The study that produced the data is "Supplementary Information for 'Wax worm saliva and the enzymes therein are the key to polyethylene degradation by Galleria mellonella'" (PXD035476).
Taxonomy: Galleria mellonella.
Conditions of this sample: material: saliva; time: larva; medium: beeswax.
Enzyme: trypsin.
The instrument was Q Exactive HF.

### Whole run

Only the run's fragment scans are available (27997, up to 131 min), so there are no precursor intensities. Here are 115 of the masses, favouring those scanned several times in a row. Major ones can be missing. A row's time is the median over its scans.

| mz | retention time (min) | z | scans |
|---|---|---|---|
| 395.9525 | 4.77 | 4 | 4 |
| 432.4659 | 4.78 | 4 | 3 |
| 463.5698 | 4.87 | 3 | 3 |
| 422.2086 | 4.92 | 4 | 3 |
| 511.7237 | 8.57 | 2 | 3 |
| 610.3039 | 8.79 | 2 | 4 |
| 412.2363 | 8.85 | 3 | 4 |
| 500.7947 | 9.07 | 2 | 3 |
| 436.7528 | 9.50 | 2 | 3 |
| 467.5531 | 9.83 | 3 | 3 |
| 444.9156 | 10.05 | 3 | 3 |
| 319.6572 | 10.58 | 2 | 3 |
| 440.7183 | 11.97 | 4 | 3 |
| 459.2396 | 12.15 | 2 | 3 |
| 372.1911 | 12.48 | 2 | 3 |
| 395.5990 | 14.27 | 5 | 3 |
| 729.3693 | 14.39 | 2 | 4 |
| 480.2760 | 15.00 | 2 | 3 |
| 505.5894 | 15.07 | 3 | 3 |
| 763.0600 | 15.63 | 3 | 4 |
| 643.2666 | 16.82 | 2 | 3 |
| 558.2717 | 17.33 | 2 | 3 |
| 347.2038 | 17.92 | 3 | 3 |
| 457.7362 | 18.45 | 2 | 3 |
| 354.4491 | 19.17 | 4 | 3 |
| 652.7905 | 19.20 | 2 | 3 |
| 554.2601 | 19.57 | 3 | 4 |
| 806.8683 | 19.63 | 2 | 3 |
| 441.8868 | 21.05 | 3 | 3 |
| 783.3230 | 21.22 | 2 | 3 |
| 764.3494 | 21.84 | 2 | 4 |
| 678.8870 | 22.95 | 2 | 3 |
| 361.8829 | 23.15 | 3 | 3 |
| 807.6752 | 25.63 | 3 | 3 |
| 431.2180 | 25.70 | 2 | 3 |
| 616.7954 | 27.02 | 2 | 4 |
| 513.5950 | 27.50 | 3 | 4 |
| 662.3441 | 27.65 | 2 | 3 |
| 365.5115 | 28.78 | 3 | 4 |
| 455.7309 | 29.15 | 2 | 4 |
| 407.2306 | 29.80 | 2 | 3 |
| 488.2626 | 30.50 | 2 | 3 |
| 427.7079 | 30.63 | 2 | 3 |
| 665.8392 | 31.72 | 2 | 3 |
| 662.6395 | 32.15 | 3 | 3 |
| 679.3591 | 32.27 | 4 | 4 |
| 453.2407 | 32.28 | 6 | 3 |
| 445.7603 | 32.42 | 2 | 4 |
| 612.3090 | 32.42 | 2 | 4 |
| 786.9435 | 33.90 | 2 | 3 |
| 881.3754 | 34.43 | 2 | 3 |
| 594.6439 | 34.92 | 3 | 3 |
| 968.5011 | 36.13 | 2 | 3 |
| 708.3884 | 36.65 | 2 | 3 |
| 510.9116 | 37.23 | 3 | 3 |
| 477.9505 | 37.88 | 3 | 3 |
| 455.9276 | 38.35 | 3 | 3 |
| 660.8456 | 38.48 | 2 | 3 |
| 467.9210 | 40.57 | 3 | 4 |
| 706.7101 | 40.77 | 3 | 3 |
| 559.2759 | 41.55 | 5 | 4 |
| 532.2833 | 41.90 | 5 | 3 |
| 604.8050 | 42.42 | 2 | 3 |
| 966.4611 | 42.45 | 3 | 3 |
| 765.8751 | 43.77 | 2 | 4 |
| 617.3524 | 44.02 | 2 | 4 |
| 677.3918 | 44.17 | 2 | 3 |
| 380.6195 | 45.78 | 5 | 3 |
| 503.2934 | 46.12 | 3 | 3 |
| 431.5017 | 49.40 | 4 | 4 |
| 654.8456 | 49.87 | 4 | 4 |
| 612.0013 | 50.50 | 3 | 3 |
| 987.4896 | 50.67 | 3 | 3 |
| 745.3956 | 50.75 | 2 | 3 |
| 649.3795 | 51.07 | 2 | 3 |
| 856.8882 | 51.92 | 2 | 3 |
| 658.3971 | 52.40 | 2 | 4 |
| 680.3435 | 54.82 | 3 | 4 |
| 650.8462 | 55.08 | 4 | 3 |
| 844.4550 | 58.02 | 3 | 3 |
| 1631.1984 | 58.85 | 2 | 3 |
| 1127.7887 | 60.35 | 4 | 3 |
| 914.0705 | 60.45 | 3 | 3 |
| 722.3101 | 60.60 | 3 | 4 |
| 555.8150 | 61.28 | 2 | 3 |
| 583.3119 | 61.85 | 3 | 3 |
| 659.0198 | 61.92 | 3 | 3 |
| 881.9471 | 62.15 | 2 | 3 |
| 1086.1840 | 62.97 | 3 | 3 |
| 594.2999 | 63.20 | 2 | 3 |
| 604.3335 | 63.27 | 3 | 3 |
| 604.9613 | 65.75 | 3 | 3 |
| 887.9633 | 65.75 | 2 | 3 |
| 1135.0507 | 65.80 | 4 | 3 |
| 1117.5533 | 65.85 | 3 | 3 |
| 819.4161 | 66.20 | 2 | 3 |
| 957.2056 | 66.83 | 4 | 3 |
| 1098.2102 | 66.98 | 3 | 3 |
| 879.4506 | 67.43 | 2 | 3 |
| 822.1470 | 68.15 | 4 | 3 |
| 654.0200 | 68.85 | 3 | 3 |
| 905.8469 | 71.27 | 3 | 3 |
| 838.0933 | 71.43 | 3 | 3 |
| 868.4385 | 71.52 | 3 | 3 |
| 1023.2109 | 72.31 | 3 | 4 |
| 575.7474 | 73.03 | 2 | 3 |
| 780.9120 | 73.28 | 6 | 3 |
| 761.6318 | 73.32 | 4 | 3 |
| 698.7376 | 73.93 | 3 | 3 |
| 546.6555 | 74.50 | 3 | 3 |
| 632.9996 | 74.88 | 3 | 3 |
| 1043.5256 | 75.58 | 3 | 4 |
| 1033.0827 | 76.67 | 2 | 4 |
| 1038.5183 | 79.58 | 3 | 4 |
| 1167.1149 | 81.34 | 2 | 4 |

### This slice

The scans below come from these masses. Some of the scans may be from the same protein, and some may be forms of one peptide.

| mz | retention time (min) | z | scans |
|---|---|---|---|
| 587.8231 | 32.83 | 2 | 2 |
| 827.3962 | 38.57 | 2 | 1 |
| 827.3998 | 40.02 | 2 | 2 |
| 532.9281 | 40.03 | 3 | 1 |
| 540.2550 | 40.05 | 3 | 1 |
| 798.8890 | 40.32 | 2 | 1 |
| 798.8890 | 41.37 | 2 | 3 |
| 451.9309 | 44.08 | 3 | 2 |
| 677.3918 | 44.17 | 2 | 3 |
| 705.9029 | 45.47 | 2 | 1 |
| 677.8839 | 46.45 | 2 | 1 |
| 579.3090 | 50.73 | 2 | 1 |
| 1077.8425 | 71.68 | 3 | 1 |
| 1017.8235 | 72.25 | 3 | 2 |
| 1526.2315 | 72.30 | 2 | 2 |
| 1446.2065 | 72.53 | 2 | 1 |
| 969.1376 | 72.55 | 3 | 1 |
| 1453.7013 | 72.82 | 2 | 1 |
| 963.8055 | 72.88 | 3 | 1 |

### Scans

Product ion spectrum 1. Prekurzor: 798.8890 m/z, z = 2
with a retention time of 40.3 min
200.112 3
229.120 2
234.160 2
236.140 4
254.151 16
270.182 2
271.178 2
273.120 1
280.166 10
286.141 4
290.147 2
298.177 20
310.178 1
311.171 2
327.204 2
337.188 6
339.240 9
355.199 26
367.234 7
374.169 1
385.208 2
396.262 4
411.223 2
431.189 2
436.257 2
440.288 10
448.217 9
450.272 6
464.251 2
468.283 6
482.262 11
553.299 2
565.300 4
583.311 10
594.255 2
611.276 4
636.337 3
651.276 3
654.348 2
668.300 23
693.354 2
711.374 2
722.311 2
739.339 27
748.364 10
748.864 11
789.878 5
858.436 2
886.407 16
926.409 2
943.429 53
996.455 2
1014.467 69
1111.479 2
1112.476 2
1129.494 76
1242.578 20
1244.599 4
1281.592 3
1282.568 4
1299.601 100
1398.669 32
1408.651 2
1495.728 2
Assigned peaks: 1299.601: y13; 1129.494: y11; 1014.467: y10; 943.429: y9; 1398.669: y14; 739.339: y7; 355.199: b4; 668.300: y6; 298.177: b3; 1242.578: y12; 886.407: y8; 254.151: internal PVG; 748.864: y15++ 13C; 482.262: internal PVGLD; 748.364: y15++; 280.166: b3-H2O; 583.311: b6; 440.288: a5; 448.217: y4; 367.234: internal PVGL; 337.188: b4-H2O; 468.283: b5; 450.272: b5-H2O; 789.878: parent-H2O++; 611.276: y5; 565.300: b6-H2O; 1282.568: y13-NH3; 286.141: internal GLD; 651.276: y6-NH3; 636.337: b7-H2O; 1281.592: y13-H2O; 1112.476: y11-NH3; 327.204: a4; 385.208: internal VGLD; 711.374: b8; 654.348: b7; 1495.728: y15; 722.311: y7-NH3; 431.189: y4-NH3; 270.182: a3; 1111.479: y11-H2O; 290.147: y2; 926.409: y9-NH3; 594.255: y5-NH3; 229.120: internal LD; 693.354: b8-H2O; 996.455: y10-H2O; 553.299: internal PVGLDA; 858.436: b9; 273.120: y2-NH3; 374.169: y3-NH3
Proposed sequence: TPVGLDAGFAGYGTDR (99%)
From: Scolexin (SCA, A0A3G1T190)

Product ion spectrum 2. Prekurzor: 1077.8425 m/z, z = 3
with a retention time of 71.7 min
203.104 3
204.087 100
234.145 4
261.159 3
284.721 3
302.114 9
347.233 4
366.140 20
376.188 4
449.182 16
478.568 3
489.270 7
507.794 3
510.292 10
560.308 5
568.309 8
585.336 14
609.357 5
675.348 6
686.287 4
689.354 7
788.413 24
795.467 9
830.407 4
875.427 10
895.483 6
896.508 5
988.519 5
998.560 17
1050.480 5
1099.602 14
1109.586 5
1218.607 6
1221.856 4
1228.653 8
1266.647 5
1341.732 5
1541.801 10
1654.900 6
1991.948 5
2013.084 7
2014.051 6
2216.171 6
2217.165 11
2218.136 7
Assigned peaks: 204.087: oxonium HexNAc; 366.140: oxonium HexHexNAc; 449.182: b3; 585.336: y5; 2217.165: Y1 13C; 875.427: b7; 795.467: y7; 302.114: b2; 568.309: y5-NH3; 489.270: internal DFLL; 2013.084: Y0; 675.348: b5; 2216.171: Y1; 1218.607: b10; 896.508: y8; 988.519: b8; 376.188: internal DFL; 261.159: y2
Proposed sequence: WDFLLAELETPLPLNN(+1216.42)K picked at isotope +2 (90%)
From: Scolexin (SCA, A0A3G1T190)

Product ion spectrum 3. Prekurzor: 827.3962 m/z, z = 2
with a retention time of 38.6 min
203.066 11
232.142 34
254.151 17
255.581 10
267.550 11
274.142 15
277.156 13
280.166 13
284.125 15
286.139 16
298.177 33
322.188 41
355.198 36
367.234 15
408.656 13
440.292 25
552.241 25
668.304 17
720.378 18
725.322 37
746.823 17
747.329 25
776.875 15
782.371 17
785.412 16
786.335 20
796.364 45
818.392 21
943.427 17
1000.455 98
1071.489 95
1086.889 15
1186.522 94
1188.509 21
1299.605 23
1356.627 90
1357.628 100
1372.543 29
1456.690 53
Assigned peaks: 1357.628: y13 13C; 1000.455: y9; 1071.489: y10; 1186.522: y11; 1356.627: y13; 796.364: y7; 725.322: y6; 355.198: b4; 298.177: b3; 1299.605: y12; 818.392: parent-H2O++; 254.151: internal PVG; 943.427: y8; 668.304: y5; 286.139: internal GLD; 367.234: internal PVGL; 776.875: y15++; 280.166: b3-H2O
Proposed sequence: TPVGLDAGFAGYGTD(+57.02)R (35%); or other (65%)
From: Scolexin (SCA, A0A3G1T190), if the peptide is right

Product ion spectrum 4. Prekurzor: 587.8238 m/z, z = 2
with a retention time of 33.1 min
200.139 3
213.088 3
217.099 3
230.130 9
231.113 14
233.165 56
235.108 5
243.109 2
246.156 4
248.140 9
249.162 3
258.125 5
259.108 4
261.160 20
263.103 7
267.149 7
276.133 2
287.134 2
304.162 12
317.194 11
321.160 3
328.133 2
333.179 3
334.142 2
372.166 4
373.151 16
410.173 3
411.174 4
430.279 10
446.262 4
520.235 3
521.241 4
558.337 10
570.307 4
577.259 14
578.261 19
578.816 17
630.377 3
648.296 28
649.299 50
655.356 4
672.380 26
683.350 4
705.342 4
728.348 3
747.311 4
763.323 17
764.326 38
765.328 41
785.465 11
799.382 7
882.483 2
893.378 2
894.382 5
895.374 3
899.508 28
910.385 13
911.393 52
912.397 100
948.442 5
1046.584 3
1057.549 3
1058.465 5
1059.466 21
Assigned peaks: 899.508: y8; 672.380: y6; 578.816: parent-H2O++; 373.151: b3-NH3; 785.465: y7; 317.194: y3; 558.337: y5; 430.279: y4; 248.140: a2; 258.125: b2-H2O; 259.108: b2-NH3; 655.356: y6-NH3; 246.156: y2; 372.166: b3-H2O; 1046.584: y9; 882.483: y8-NH3; 276.133: b2
Proposed sequence: QFNLNQIAAR (99%)
From: Scolexin (SCA, A0A3G1T190)

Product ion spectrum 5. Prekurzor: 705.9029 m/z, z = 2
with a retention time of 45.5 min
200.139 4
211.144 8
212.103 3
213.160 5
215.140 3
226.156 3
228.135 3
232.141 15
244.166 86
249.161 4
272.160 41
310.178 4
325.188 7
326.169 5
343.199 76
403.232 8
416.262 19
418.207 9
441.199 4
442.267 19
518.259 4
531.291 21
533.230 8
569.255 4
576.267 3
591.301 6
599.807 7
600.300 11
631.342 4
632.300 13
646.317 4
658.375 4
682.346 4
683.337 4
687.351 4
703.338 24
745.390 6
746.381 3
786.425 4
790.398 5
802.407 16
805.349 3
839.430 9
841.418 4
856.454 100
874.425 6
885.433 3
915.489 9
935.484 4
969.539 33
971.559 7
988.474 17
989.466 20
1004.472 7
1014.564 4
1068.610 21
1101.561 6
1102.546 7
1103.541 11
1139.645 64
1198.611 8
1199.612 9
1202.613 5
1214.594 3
Assigned peaks: 856.454: y7; 244.166: a2; 343.199: b3; 1139.645: y10; 272.160: b2; 969.539: y8; 1068.610: y9; 531.291: y4; 442.267: b4; 416.262: y3; 839.430: y7-NH3; 211.144: internal IP; 325.188: b3-H2O; 213.160: internal VI; 569.255: internal PLDDQ; 646.317: y5; 682.346: internal PLDDQI; 441.199: internal PLDD
Proposed sequence: (+57.02)-TIAVIPLDDQIR (55%); or other (45%)
From: Scolexin (SCA, A0A3G1T190), if the peptide is right

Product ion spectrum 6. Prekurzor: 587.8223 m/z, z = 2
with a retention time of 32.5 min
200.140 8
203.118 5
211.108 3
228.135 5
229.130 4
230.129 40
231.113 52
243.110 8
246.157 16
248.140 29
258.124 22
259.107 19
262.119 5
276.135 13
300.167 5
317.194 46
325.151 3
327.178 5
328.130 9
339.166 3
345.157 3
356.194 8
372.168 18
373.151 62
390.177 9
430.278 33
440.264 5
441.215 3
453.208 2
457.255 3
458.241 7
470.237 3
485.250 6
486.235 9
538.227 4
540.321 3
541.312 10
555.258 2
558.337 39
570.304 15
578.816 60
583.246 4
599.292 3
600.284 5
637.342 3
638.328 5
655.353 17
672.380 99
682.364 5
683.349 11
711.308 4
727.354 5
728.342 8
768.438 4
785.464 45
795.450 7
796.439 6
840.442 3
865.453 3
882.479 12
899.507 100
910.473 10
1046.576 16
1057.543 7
Same precursor as scan 4. Recurring here: scan 4's y2, y3, y4, y5, y6, y7, y8 and y9.
Assigned peaks: 899.507: y8; 672.380: y6; 373.151: b3-NH3; 578.816: parent-H2O++; 317.194: y3; 785.464: y7; 558.337: y5; 430.278: y4; 248.140: a2; 258.124: b2-H2O; 259.107: b2-NH3; 372.168: b3-H2O; 655.353: y6-NH3; 246.157: y2; 1046.576: y9; 276.135: b2; 882.479: y8-NH3; 541.312: y5-NH3; 390.177: b3; 486.235: b4-NH3; 356.194: internal LNQ; 243.110: internal NQ; 728.342: b6-NH3; 200.140: internal NL-CO; 485.250: b4-H2O; 600.284: b5-NH3; 727.354: b6-H2O; 262.119: internal FN; 228.135: internal NL; 300.167: y3-NH3; 768.438: y7-NH3; 229.130: y2-NH3; 470.237: internal NLNQ; 599.292: b5-H2O; 840.442: b7-H2O
Proposed sequence: QFNLNQIAAR (99%)
From: Scolexin (SCA, A0A3G1T190)

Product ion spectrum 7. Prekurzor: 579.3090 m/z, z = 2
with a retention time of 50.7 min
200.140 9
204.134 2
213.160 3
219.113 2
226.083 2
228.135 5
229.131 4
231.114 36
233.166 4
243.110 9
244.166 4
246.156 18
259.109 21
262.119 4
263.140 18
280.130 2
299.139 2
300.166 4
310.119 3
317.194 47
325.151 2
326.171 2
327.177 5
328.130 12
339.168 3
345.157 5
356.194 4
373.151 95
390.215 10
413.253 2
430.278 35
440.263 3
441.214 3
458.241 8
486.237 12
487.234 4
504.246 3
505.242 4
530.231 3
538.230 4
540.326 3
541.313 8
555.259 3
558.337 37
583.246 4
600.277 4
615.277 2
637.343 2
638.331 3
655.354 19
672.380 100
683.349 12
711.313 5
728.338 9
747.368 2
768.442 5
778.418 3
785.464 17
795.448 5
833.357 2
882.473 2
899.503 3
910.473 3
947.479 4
Compared with scan 6, this peptide measures about 17.03 Da lighter. Recurring here: that scan's y2, y3, y4, y5, y6, y7 and y8. Shifted by that mass: that scan's b2 to 259.109, b3 to 373.151.
Assigned peaks: 672.380: y6; 373.151: b3; 317.194: y3; 558.337: y5; 231.114: a2; 430.278: y4; 259.109: b2; 655.354: y6-NH3; 246.156: y2; 785.464: y7; 486.237: b4; 243.110: internal NQ; 728.338: b6; 200.140: internal NL-CO; 541.313: y5-NH3; 458.241: a4; 345.157: a3; 768.442: y7-NH3; 228.135: internal NL; 711.313: b6-NH3; 229.131: y2-NH3; 600.277: b5; 300.166: y3-NH3; 356.194: internal LNQ; 262.119: internal FN; 899.503: y8; 413.253: y4-NH3; 882.473: y8-NH3
Proposed sequence: (-17.03)-QFNLNQIAAR (99%)
From: Scolexin (SCA, A0A3G1T190)

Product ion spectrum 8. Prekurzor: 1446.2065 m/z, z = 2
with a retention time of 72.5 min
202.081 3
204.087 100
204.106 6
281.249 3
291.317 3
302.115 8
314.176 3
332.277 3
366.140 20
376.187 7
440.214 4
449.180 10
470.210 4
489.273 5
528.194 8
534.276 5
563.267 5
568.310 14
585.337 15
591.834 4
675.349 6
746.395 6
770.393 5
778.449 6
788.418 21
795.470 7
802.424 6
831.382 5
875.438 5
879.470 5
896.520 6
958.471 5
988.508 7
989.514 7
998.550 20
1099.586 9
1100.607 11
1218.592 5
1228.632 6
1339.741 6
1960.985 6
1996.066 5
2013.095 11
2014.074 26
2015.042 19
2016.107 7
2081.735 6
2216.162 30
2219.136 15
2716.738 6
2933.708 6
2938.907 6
Assigned peaks: 204.087: oxonium HexNAc; 2216.162: Y1; 366.140: oxonium HexHexNAc; 585.337: y5; 568.310: y5-NH3; 2013.095: Y0; 449.180: b3; 302.115: b2; 528.194: oxonium Hex2HexNAc; 795.470: y7; 989.514: b8 13C; 376.187: internal DFL; 988.508: b8; 778.449: y7-NH3; 675.349: b5; 746.395: b6; 896.520: y8; 489.273: internal DFLL; 1218.592: b10; 875.438: b7
Proposed sequence: WDFLLAELETPLPLNNK plus an N-glycan near 876 Da; its composition is open, taking the precursor as the M+2 isotope peak (90%)
From: Scolexin (SCA, A0A3G1T190)

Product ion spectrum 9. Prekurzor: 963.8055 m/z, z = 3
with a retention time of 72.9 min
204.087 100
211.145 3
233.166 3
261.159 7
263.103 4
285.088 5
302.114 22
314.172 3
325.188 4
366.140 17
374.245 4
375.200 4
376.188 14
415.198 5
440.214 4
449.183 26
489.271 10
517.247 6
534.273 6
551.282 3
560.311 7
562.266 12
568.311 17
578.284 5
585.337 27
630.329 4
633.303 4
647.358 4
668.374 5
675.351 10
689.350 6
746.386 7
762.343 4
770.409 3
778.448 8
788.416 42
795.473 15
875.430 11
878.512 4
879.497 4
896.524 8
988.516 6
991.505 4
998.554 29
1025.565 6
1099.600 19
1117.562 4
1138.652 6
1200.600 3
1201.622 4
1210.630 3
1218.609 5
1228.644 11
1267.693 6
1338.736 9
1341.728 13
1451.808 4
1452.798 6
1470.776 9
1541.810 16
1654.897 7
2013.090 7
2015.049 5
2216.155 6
Assigned peaks: 204.087: oxonium HexNAc; 585.337: y5; 449.183: b3; 302.114: b2; 568.311: y5-NH3; 366.140: oxonium HexHexNAc; 795.473: y7; 376.188: internal DFL; 562.266: b4; 875.430: b7; 675.351: b5; 489.271: internal DFLL; 1338.736: y12; 778.448: y7-NH3; 896.524: y8; 261.159: y2; 2013.090: Y0; 746.386: b6; 534.273: a4; 2216.155: Y1; 988.516: b8; 1138.652: y10; 1267.693: y11; 1025.565: y9; 1218.609: b10; 263.103: internal DF; 879.497: y8-NH3; 325.188: internal PLN; 647.358: a5; 1117.562: b9; 878.512: y8-H2O; 1451.808: y13; 375.200: y3; 374.245: internal FLL; 314.172: internal LAE; 1200.600: b10-H2O; 211.145: internal PL
Proposed sequence: WDFLLAELETPLPLNNK carrying about 876 Da of N-glycan of unsettled composition (90%)
From: Scolexin (SCA, A0A3G1T190)

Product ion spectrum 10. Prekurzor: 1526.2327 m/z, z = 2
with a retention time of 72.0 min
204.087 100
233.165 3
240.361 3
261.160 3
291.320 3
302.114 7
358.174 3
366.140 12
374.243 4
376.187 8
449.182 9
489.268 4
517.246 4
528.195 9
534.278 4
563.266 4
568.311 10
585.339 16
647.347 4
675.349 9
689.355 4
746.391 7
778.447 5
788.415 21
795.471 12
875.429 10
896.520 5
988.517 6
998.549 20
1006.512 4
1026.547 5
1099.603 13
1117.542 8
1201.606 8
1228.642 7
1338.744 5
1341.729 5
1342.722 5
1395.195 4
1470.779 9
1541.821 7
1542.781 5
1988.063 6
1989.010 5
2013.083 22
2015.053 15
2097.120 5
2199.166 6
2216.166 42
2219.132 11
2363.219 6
Assigned peaks: 204.087: oxonium HexNAc; 2216.166: Y1; 2013.083: Y0; 585.339: y5; 366.140: oxonium HexHexNAc; 795.471: y7; 568.311: y5-NH3; 875.429: b7; 449.182: b3; 675.349: b5; 528.195: oxonium Hex2HexNAc; 376.187: internal DFL; 1117.542: b9; 746.391: b6; 302.114: b2; 988.517: b8; 778.447: y7-NH3; 896.520: y8; 1338.744: y12; 489.268: internal DFLL; 374.243: internal FLL; 358.174: y3-NH3; 261.160: y2
Proposed sequence: WDFLLAELETPLPLNNK plus an N-glycan near 1038 Da; its composition is open (90%)
From: Scolexin (SCA, A0A3G1T190)

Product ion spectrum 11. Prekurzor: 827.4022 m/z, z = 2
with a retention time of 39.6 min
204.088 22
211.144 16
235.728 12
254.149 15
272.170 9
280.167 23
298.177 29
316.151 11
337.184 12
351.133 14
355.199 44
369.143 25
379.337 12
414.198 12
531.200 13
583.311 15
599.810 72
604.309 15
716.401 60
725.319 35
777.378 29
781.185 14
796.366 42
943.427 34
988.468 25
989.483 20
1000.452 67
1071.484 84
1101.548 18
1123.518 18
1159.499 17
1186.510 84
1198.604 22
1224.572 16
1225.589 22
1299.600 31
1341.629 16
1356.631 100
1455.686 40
Compared with scan 1, the neutral mass is about 57.03 Da heavier. Shared peaks include that scan's b3, b4 and b6. Moved by the same mass: that scan's y6 to 725.319, y7 to 796.366, y8 to 943.427, y9 to 1000.452, y10 to 1071.484.
Assigned peaks: 1356.631: y13; 1071.484: y10; 1186.510: y11; 1000.452: y9; 355.199: b4; 796.366: y7; 1455.686: y14; 725.319: y6; 943.427: y8; 1299.600: y12; 298.177: b3; 280.167: b3-H2O; 583.311: b6; 254.149: internal PVG; 337.184: b4-H2O
Proposed sequence: TPVGLDAGFAGYGTD(+57.02)R (65%); or other (35%)
From: Scolexin (SCA, A0A3G1T190), if the peptide is right

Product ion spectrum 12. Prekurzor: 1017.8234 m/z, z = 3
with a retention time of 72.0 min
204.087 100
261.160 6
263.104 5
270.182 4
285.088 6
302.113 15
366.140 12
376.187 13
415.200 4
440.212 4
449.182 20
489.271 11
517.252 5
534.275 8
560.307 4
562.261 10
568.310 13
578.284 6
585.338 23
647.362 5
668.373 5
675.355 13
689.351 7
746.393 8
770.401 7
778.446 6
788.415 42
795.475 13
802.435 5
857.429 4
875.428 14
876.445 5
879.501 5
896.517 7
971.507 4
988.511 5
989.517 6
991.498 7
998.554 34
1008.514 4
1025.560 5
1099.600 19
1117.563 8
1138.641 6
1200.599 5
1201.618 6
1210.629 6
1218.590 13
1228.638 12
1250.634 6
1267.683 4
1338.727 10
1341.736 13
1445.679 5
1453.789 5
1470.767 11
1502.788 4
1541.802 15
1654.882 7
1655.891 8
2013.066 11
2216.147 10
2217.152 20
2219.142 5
Assigned peaks: 204.087: oxonium HexNAc; 585.338: y5; 449.182: b3; 2217.152: Y1 13C; 302.113: b2; 875.428: b7; 568.310: y5-NH3; 376.187: internal DFL; 795.475: y7; 1218.590: b10; 675.355: b5; 366.140: oxonium HexHexNAc; 489.271: internal DFLL; 2013.066: Y0; 1338.727: y12; 562.261: b4; 2216.147: Y1; 1117.563: b9; 746.393: b6; 896.517: y8; 261.160: y2; 989.517: b8 13C; 1138.641: y10; 778.446: y7-NH3; 263.104: internal DF; 988.511: b8; 879.501: y8-NH3; 1025.560: y9; 1200.599: b10-H2O; 1267.683: y11; 857.429: b7-H2O
Proposed sequence: WDFLLAELETPLPLNNK with an N-glycan of about 1038 Da, composition not settled (90%)
From: Scolexin (SCA, A0A3G1T190)

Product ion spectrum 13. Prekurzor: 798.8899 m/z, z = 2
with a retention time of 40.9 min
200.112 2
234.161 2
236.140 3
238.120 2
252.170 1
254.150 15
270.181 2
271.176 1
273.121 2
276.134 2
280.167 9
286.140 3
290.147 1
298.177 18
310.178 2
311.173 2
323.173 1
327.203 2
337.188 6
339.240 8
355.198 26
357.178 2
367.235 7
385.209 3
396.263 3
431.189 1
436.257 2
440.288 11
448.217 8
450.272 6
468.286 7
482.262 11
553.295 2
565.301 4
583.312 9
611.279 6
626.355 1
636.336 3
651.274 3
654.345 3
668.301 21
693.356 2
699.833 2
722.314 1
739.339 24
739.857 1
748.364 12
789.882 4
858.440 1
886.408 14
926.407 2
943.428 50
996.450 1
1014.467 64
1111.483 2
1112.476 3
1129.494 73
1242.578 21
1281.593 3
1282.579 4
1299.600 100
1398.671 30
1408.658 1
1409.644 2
The same precursor as scan 1. Shared peaks include that scan's y8, y9, y10, y11, y12, y13, y14 and y15++.
Assigned peaks: 1299.600: y13; 1129.494: y11; 1014.467: y10; 943.428: y9; 1398.671: y14; 355.198: b4; 739.339: y7; 1242.578: y12; 668.301: y6; 298.177: b3; 254.150: internal PVG; 886.408: y8; 748.364: y15++; 482.262: internal PVGLD; 440.288: a5; 583.312: b6; 280.167: b3-H2O; 448.217: y4; 468.286: b5; 367.235: internal PVGL; 450.272: b5-H2O; 337.188: b4-H2O; 611.279: y5; 1282.579: y13-NH3; 565.301: b6-H2O; 789.882: parent-H2O++; 1281.593: y13-H2O; 651.274: y6-NH3; 286.140: internal GLD; 385.209: internal VGLD; 1112.476: y11-NH3; 636.336: b7-H2O; 654.345: b7; 693.356: b8-H2O; 357.178: internal GLDA; 699.833: y14++; 926.407: y9-NH3; 327.203: a4; 1111.483: y11-H2O; 273.121: y2-NH3; 270.181: a3; 276.134: internal AGF; 431.189: y4-NH3; 858.440: b9; 739.857: y15-NH3++; 290.147: y2; 626.355: a7; 996.450: y10-H2O; 722.314: y7-NH3
Proposed sequence: TPVGLDAGFAGYGTDR (99%)
From: Scolexin (SCA, A0A3G1T190)

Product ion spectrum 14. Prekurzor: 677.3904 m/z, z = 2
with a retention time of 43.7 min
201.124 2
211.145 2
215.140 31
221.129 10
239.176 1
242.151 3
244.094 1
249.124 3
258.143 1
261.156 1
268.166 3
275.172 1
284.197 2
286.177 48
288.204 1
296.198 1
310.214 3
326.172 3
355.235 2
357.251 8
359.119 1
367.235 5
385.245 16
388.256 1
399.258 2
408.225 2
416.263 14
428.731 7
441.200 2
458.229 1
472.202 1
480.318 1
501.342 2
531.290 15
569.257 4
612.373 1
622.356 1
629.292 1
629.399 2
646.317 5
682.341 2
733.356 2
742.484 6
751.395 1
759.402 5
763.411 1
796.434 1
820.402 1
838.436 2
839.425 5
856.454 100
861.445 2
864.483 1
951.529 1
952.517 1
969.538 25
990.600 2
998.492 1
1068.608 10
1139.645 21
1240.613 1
Assigned peaks: 856.454: y7; 286.177: b3; 215.140: b2; 969.538: y8; 1139.645: y10; 385.245: b4; 531.290: y4; 416.263: y3; 1068.608: y9; 357.251: a4; 428.731: y7++; 839.425: y7-NH3; 367.235: b4-H2O; 646.317: y5; 759.402: y6; 569.257: internal PLDDQ; 242.151: internal QI; 326.172: internal PLD; 310.214: internal VIP; 268.166: b3-H2O; 284.197: internal IAV; 682.341: internal PLDDQI; 441.200: internal PLDD; 211.145: internal IP; 838.436: y7-H2O; 952.517: y8-NH3; 244.094: internal DQ; 951.529: y8-H2O; 359.119: internal DDQ; 480.318: b5-H2O; 288.204: y2; 472.202: internal LDDQ; 629.292: y5-NH3
Proposed sequence: TIAVIPLDDQIR (99%)
From: Scolexin (SCA, A0A3G1T190)

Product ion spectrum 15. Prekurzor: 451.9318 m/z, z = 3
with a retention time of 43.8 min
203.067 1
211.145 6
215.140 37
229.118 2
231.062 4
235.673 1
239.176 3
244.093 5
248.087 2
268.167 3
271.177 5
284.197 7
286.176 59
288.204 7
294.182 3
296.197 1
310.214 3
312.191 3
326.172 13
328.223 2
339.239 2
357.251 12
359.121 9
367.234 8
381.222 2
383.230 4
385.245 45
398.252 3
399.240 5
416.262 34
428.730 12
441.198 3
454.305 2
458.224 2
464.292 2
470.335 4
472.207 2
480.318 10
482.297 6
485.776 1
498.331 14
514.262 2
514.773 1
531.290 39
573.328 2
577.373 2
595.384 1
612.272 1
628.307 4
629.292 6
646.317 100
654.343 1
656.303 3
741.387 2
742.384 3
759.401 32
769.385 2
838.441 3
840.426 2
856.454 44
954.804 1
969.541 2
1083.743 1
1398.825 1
Same neutral mass as scan 14, in a different charge state and at about the same time. Shared peaks include scan 14's y2, y3, y4, y5, y6, y7, y7++ and y8.
Assigned peaks: 646.317: y5; 286.176: b3; 385.245: b4; 856.454: y7; 531.290: y4; 215.140: b2; 416.262: y3; 759.401: y6; 498.331: b5; 326.172: internal PLD; 428.730: y7++; 357.251: a4; 480.318: b5-H2O; 359.121: internal DDQ; 367.234: b4-H2O; 288.204: y2; 284.197: internal IAV; 629.292: y5-NH3; 211.145: internal IP; 399.240: y3-NH3; 271.177: y2-NH3; 244.093: internal DQ; 470.335: a5; 628.307: y5-H2O; 231.062: internal DD; 268.167: b3-H2O; 398.252: y3-H2O; 838.441: y7-H2O; 441.198: internal PLDD; 310.214: internal VIP; 969.541: y8; 514.262: y4-NH3; 577.373: b6-H2O; 472.207: internal LDDQ; 741.387: y6-H2O; 229.118: internal LD; 595.384: b6; 203.067: internal DD-CO
Proposed sequence: TIAVIPLDDQIR (99%)
From: Scolexin (SCA, A0A3G1T190)

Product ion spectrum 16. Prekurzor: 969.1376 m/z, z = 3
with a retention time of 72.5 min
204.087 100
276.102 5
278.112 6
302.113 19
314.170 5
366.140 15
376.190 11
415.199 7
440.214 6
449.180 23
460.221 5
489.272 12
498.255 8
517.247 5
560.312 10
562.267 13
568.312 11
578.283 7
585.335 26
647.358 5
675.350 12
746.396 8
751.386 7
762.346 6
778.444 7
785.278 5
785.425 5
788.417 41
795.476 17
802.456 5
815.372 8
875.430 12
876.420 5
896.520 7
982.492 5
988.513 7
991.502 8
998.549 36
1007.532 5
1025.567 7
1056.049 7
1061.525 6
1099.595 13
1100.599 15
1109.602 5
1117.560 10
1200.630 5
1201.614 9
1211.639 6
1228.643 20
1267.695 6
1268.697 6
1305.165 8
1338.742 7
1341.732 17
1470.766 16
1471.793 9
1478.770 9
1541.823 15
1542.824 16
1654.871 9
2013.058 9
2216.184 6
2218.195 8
Assigned peaks: none made
Proposed sequence: not identified

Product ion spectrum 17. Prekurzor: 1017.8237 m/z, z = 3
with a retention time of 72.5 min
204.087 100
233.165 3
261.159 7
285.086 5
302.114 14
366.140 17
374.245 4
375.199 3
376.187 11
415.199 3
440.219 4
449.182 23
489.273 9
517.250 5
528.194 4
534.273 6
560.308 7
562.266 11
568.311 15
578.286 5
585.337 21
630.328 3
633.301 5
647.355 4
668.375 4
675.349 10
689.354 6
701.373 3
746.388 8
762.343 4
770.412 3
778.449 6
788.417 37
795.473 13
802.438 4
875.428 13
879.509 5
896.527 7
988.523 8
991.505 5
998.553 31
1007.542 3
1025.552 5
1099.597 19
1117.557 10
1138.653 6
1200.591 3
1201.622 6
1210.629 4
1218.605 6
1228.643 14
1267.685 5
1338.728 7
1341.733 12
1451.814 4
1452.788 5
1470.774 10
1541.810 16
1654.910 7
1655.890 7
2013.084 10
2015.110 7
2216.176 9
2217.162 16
Assigned peaks: none made
Proposed sequence: unidentified

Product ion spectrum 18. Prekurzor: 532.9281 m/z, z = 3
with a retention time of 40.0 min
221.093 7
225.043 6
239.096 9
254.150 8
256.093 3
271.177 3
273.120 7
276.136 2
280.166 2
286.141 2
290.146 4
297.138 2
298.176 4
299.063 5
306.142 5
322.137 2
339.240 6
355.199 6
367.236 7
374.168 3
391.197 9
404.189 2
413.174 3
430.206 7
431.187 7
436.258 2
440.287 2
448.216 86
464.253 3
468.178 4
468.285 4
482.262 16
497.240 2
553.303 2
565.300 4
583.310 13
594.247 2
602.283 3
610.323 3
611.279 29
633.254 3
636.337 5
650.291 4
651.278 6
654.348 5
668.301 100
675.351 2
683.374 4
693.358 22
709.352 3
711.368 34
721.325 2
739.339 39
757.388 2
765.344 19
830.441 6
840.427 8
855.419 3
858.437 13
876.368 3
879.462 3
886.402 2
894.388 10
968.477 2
Same neutral mass as scan 1, in a different charge state and at about the same time. Recurring here: scan 1's b8, b9, y2, y4, y5, y6, y7 and y8.
Assigned peaks: 668.301: y6; 448.216: y4; 739.339: y7; 711.368: b8; 611.279: y5; 693.358: b8-H2O; 482.262: internal PVGLD; 583.310: b6; 858.437: b9; 391.197: y3; 840.427: b9-H2O; 254.150: internal PVG; 273.120: y2-NH3; 367.236: internal PVGL; 431.187: y4-NH3; 221.093: internal GY; 430.206: y4-H2O; 830.441: a9; 651.278: y6-NH3; 355.199: b4; 306.142: y5++; 636.337: b7-H2O; 654.348: b7; 298.176: b3; 565.300: b6-H2O; 683.374: a8; 468.285: b5; 290.146: y2; 374.168: y3-NH3; 280.166: b3-H2O; 886.402: y8; 968.477: b11-H2O; 286.141: internal GLD; 594.247: y5-NH3; 276.136: internal AGF; 553.303: internal PVGLDA; 440.287: a5; 721.325: y7-H2O; 297.138: y5-H2O++
Proposed sequence: TPVGLDAGFAGYGTDR (99%)
From: Scolexin (SCA, A0A3G1T190)

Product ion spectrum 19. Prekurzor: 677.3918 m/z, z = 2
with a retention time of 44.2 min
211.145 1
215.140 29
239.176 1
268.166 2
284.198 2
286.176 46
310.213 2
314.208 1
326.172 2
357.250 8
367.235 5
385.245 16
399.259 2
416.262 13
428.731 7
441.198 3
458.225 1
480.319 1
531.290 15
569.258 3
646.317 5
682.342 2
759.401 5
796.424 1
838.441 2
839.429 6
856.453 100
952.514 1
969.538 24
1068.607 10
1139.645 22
The same precursor as scan 14. Shared peaks include scan 14's y4, y5, y6, y7, y7++, y8, y9 and y10.
Assigned peaks: 856.453: y7; 286.176: b3; 215.140: b2; 969.538: y8; 1139.645: y10; 385.245: b4; 531.290: y4; 416.262: y3; 1068.607: y9; 357.250: a4; 428.731: y7++; 839.429: y7-NH3; 646.317: y5; 367.235: b4-H2O; 759.401: y6; 569.258: internal PLDDQ; 441.198: internal PLDD; 284.198: internal IAV; 682.342: internal PLDDQI; 310.213: internal VIP; 838.441: y7-H2O; 268.166: b3-H2O; 326.172: internal PLD; 480.319: b5-H2O; 211.145: internal IP; 952.514: y8-NH3
Proposed sequence: TIAVIPLDDQIR (99%)
From: Scolexin (SCA, A0A3G1T190)

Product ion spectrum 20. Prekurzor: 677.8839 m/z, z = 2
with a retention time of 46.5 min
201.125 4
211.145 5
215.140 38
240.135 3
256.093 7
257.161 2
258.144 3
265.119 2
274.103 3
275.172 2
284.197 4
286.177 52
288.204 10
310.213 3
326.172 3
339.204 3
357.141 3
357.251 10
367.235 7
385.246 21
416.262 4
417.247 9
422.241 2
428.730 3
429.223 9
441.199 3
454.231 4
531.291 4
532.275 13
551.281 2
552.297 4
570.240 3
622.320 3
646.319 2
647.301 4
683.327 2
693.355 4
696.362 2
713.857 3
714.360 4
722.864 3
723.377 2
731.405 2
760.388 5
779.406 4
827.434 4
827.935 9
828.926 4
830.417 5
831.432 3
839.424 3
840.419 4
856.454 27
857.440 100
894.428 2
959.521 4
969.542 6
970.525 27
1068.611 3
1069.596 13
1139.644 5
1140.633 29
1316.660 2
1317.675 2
Relative to scan 15, this peptide measures about 0.98 Da heavier. Recurring here: that scan's b2, b3, b4 and y2. Moved by the same mass: scan 15's y3 to 417.247, y4 to 532.275, y5 to 647.301, y6 to 760.388, y7 to 857.440.
Assigned peaks: 857.440: y7; 286.177: b3; 215.140: b2; 1140.633: y10; 970.525: y8; 385.246: b4; 1069.596: y9; 532.275: y4; 357.251: a4; 288.204: y2; 429.223: y7++; 417.247: y3; 367.235: b4-H2O; 211.145: internal IP; 760.388: y6; 840.419: y7-NH3; 647.301: y5; 284.197: internal IAV; 570.240: internal PLDDQ(+0.98); 839.424: y7-H2O; 326.172: internal PLD; 310.213: internal VIP; 441.199: internal PLDD; 683.327: internal PLDDQ(+0.98)I
Proposed sequence: TIAVIPLDDQ(+0.98)IR (98%)
From: Scolexin (SCA, A0A3G1T190)

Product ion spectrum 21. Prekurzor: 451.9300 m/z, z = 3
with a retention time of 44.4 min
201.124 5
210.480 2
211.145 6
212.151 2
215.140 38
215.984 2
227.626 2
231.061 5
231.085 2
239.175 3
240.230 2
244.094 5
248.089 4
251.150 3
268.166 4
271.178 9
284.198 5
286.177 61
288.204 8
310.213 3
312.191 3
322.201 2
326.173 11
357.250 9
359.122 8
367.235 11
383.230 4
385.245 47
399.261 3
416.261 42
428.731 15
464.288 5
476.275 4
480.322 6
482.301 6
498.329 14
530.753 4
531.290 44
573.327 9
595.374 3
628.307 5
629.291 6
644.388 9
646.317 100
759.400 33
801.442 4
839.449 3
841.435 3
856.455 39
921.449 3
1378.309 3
Same neutral mass as scan 19, in a different charge state and at about the same time. Recurring here: that scan's b3, b4, y3, y4, y5, y6, y7 and y7++.
Assigned peaks: 646.317: y5; 286.177: b3; 385.245: b4; 531.290: y4; 416.261: y3; 856.455: y7; 215.140: b2; 759.400: y6; 428.731: y7++; 498.329: b5; 367.235: b4-H2O; 326.173: internal PLD; 271.178: y2-NH3; 357.250: a4; 359.122: internal DDQ; 288.204: y2; 480.322: b5-H2O; 211.145: internal IP; 629.291: y5-NH3; 231.061: internal DD; 628.307: y5-H2O; 244.094: internal DQ; 284.198: internal IAV; 268.166: b3-H2O; 310.213: internal VIP
Proposed sequence: TIAVIPLDDQIR (99%)
From: Scolexin (SCA, A0A3G1T190)

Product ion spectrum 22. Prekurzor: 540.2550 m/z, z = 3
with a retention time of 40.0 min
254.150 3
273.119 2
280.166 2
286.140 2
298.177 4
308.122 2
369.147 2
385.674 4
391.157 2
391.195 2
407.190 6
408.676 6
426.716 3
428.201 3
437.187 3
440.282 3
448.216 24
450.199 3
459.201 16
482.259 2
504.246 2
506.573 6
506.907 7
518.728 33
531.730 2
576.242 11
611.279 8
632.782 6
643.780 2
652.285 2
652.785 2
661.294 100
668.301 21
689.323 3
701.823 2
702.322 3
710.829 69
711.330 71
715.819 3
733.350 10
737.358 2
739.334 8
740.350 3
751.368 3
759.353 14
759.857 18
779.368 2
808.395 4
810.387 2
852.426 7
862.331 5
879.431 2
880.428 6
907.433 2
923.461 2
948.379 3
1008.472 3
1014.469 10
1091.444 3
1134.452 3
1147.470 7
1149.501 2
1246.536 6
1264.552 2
Relative to scan 13, the neutral mass is about 21.98 Da heavier. Shared peaks include scan 13's b3, y4, y5, y6, y7 and y10. Moved by the same mass, divided by the ion's charge: that scan's b9 to 880.428, y12 to 1264.552, y14++ to 710.829, y15++ to 759.353.
Assigned peaks: 661.294: y13++; 711.330: y14++ 13C; 710.829: y14++; 448.216: y4; 668.301: y6; 759.857: y15++ 13C; 759.353: y15++; 576.242: y11++; 1014.469: y10; 733.350: b8; 611.279: y5; 739.334: y7; 506.907: y15+++ 13C; 852.426: a9; 632.782: y12++; 1246.536: y12-H2O; 407.190: internal VGLD(+21.98); 880.428: b9; 506.573: y15+++; 298.177: b3; 1008.472: b11; 254.150: internal PVG; 1134.452: y11-NH3; 702.322: y14-NH3++; 652.785: y13-NH3++; 1264.552: y12; 652.285: y13-H2O++; 308.122: internal GLD(+21.98); 280.166: b3-H2O; 273.119: y2-NH3; 391.195: y3; 504.246: internal PVGLD(+21.98); 701.823: y14-H2O++
Proposed sequence: TPVGLDAGFAGYGTDR and a sodium ion in place of a proton (+21.982 Da), position not fixed by the fragments (90%)
From: Scolexin (SCA, A0A3G1T190)

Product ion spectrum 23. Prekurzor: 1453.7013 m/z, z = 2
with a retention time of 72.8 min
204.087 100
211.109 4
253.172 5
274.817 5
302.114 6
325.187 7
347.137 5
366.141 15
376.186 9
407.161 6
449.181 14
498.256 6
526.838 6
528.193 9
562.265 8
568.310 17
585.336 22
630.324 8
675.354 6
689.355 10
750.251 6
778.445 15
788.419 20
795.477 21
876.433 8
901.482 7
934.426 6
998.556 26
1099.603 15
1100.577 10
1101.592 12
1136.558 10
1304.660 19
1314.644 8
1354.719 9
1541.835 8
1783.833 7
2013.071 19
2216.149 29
Assigned peaks: 204.087: oxonium HexNAc; 2216.149: Y1; 585.336: y5; 795.477: y7; 2013.071: Y0; 568.310: y5-NH3; 778.445: y7-NH3; 366.141: oxonium HexHexNAc; 449.181: b3; 376.186: internal DFL; 528.193: oxonium Hex2HexNAc; 562.265: b4; 325.187: internal PLN; 675.354: b5; 302.114: b2
Proposed sequence: WDFLLAELETPLPLNN(+892.32)K picked at isotope +1 (90%)
From: Scolexin (SCA, A0A3G1T190)

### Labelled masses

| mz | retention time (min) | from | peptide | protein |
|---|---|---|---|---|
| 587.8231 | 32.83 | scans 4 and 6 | QFNLNQIAAR | SCA |
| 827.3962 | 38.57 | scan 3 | TPVGLDAGFAGYGTD(+57.02)R (only a guess) | SCA, if the peptide is right |
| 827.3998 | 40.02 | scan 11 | TPVGLDAGFAGYGTD(+57.02)R (uncertain) | SCA, if the peptide is right |
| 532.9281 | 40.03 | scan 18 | TPVGLDAGFAGYGTDR | SCA |
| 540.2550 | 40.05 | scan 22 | TPVGLDAGFAGYGTDR plus a sodium ion in place of a proton (+21.982 Da), site not determined | SCA |
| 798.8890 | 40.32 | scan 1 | TPVGLDAGFAGYGTDR | SCA |
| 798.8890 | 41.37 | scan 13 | TPVGLDAGFAGYGTDR | SCA |
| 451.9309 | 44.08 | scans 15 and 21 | TIAVIPLDDQIR | SCA |
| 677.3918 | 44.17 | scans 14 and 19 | TIAVIPLDDQIR | SCA |
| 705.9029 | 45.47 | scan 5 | (+57.02)-TIAVIPLDDQIR (uncertain) | SCA, if the peptide is right |
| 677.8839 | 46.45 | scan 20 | TIAVIPLDDQ(+0.98)IR | SCA |
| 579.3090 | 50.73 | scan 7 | (-17.03)-QFNLNQIAAR | SCA |
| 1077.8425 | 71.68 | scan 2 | WDFLLAELETPLPLNN(+1216.42)K picked at isotope +2 | SCA |
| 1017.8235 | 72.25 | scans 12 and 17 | WDFLLAELETPLPLNNK plus an N-glycan near 1038 Da; its composition is open | SCA |
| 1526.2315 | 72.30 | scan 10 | WDFLLAELETPLPLNNK plus an N-glycan near 1038 Da; its composition is open | SCA |
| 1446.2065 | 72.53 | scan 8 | WDFLLAELETPLPLNNK carrying about 876 Da of N-glycan of unsettled composition, taking the precursor as the M+2 isotope peak | SCA |
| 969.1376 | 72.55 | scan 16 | unknown | - |
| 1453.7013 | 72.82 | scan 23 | WDFLLAELETPLPLNN(+892.32)K picked at isotope +1 | SCA |
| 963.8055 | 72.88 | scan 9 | WDFLLAELETPLPLNNK with an N-glycan of about 876 Da, composition not settled | SCA |

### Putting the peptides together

- Scans 1, 2, 4, 6, 7, 8, 9, 10, 12, 13, 14, 15, 18, 19, 20, 21, 22 and 23: 4 peptides of Scolexin (SCA, A0A3G1T190). These scans cover residues 135-189 of its 288 residues. Scans 3, 5 and 11 may belong here too.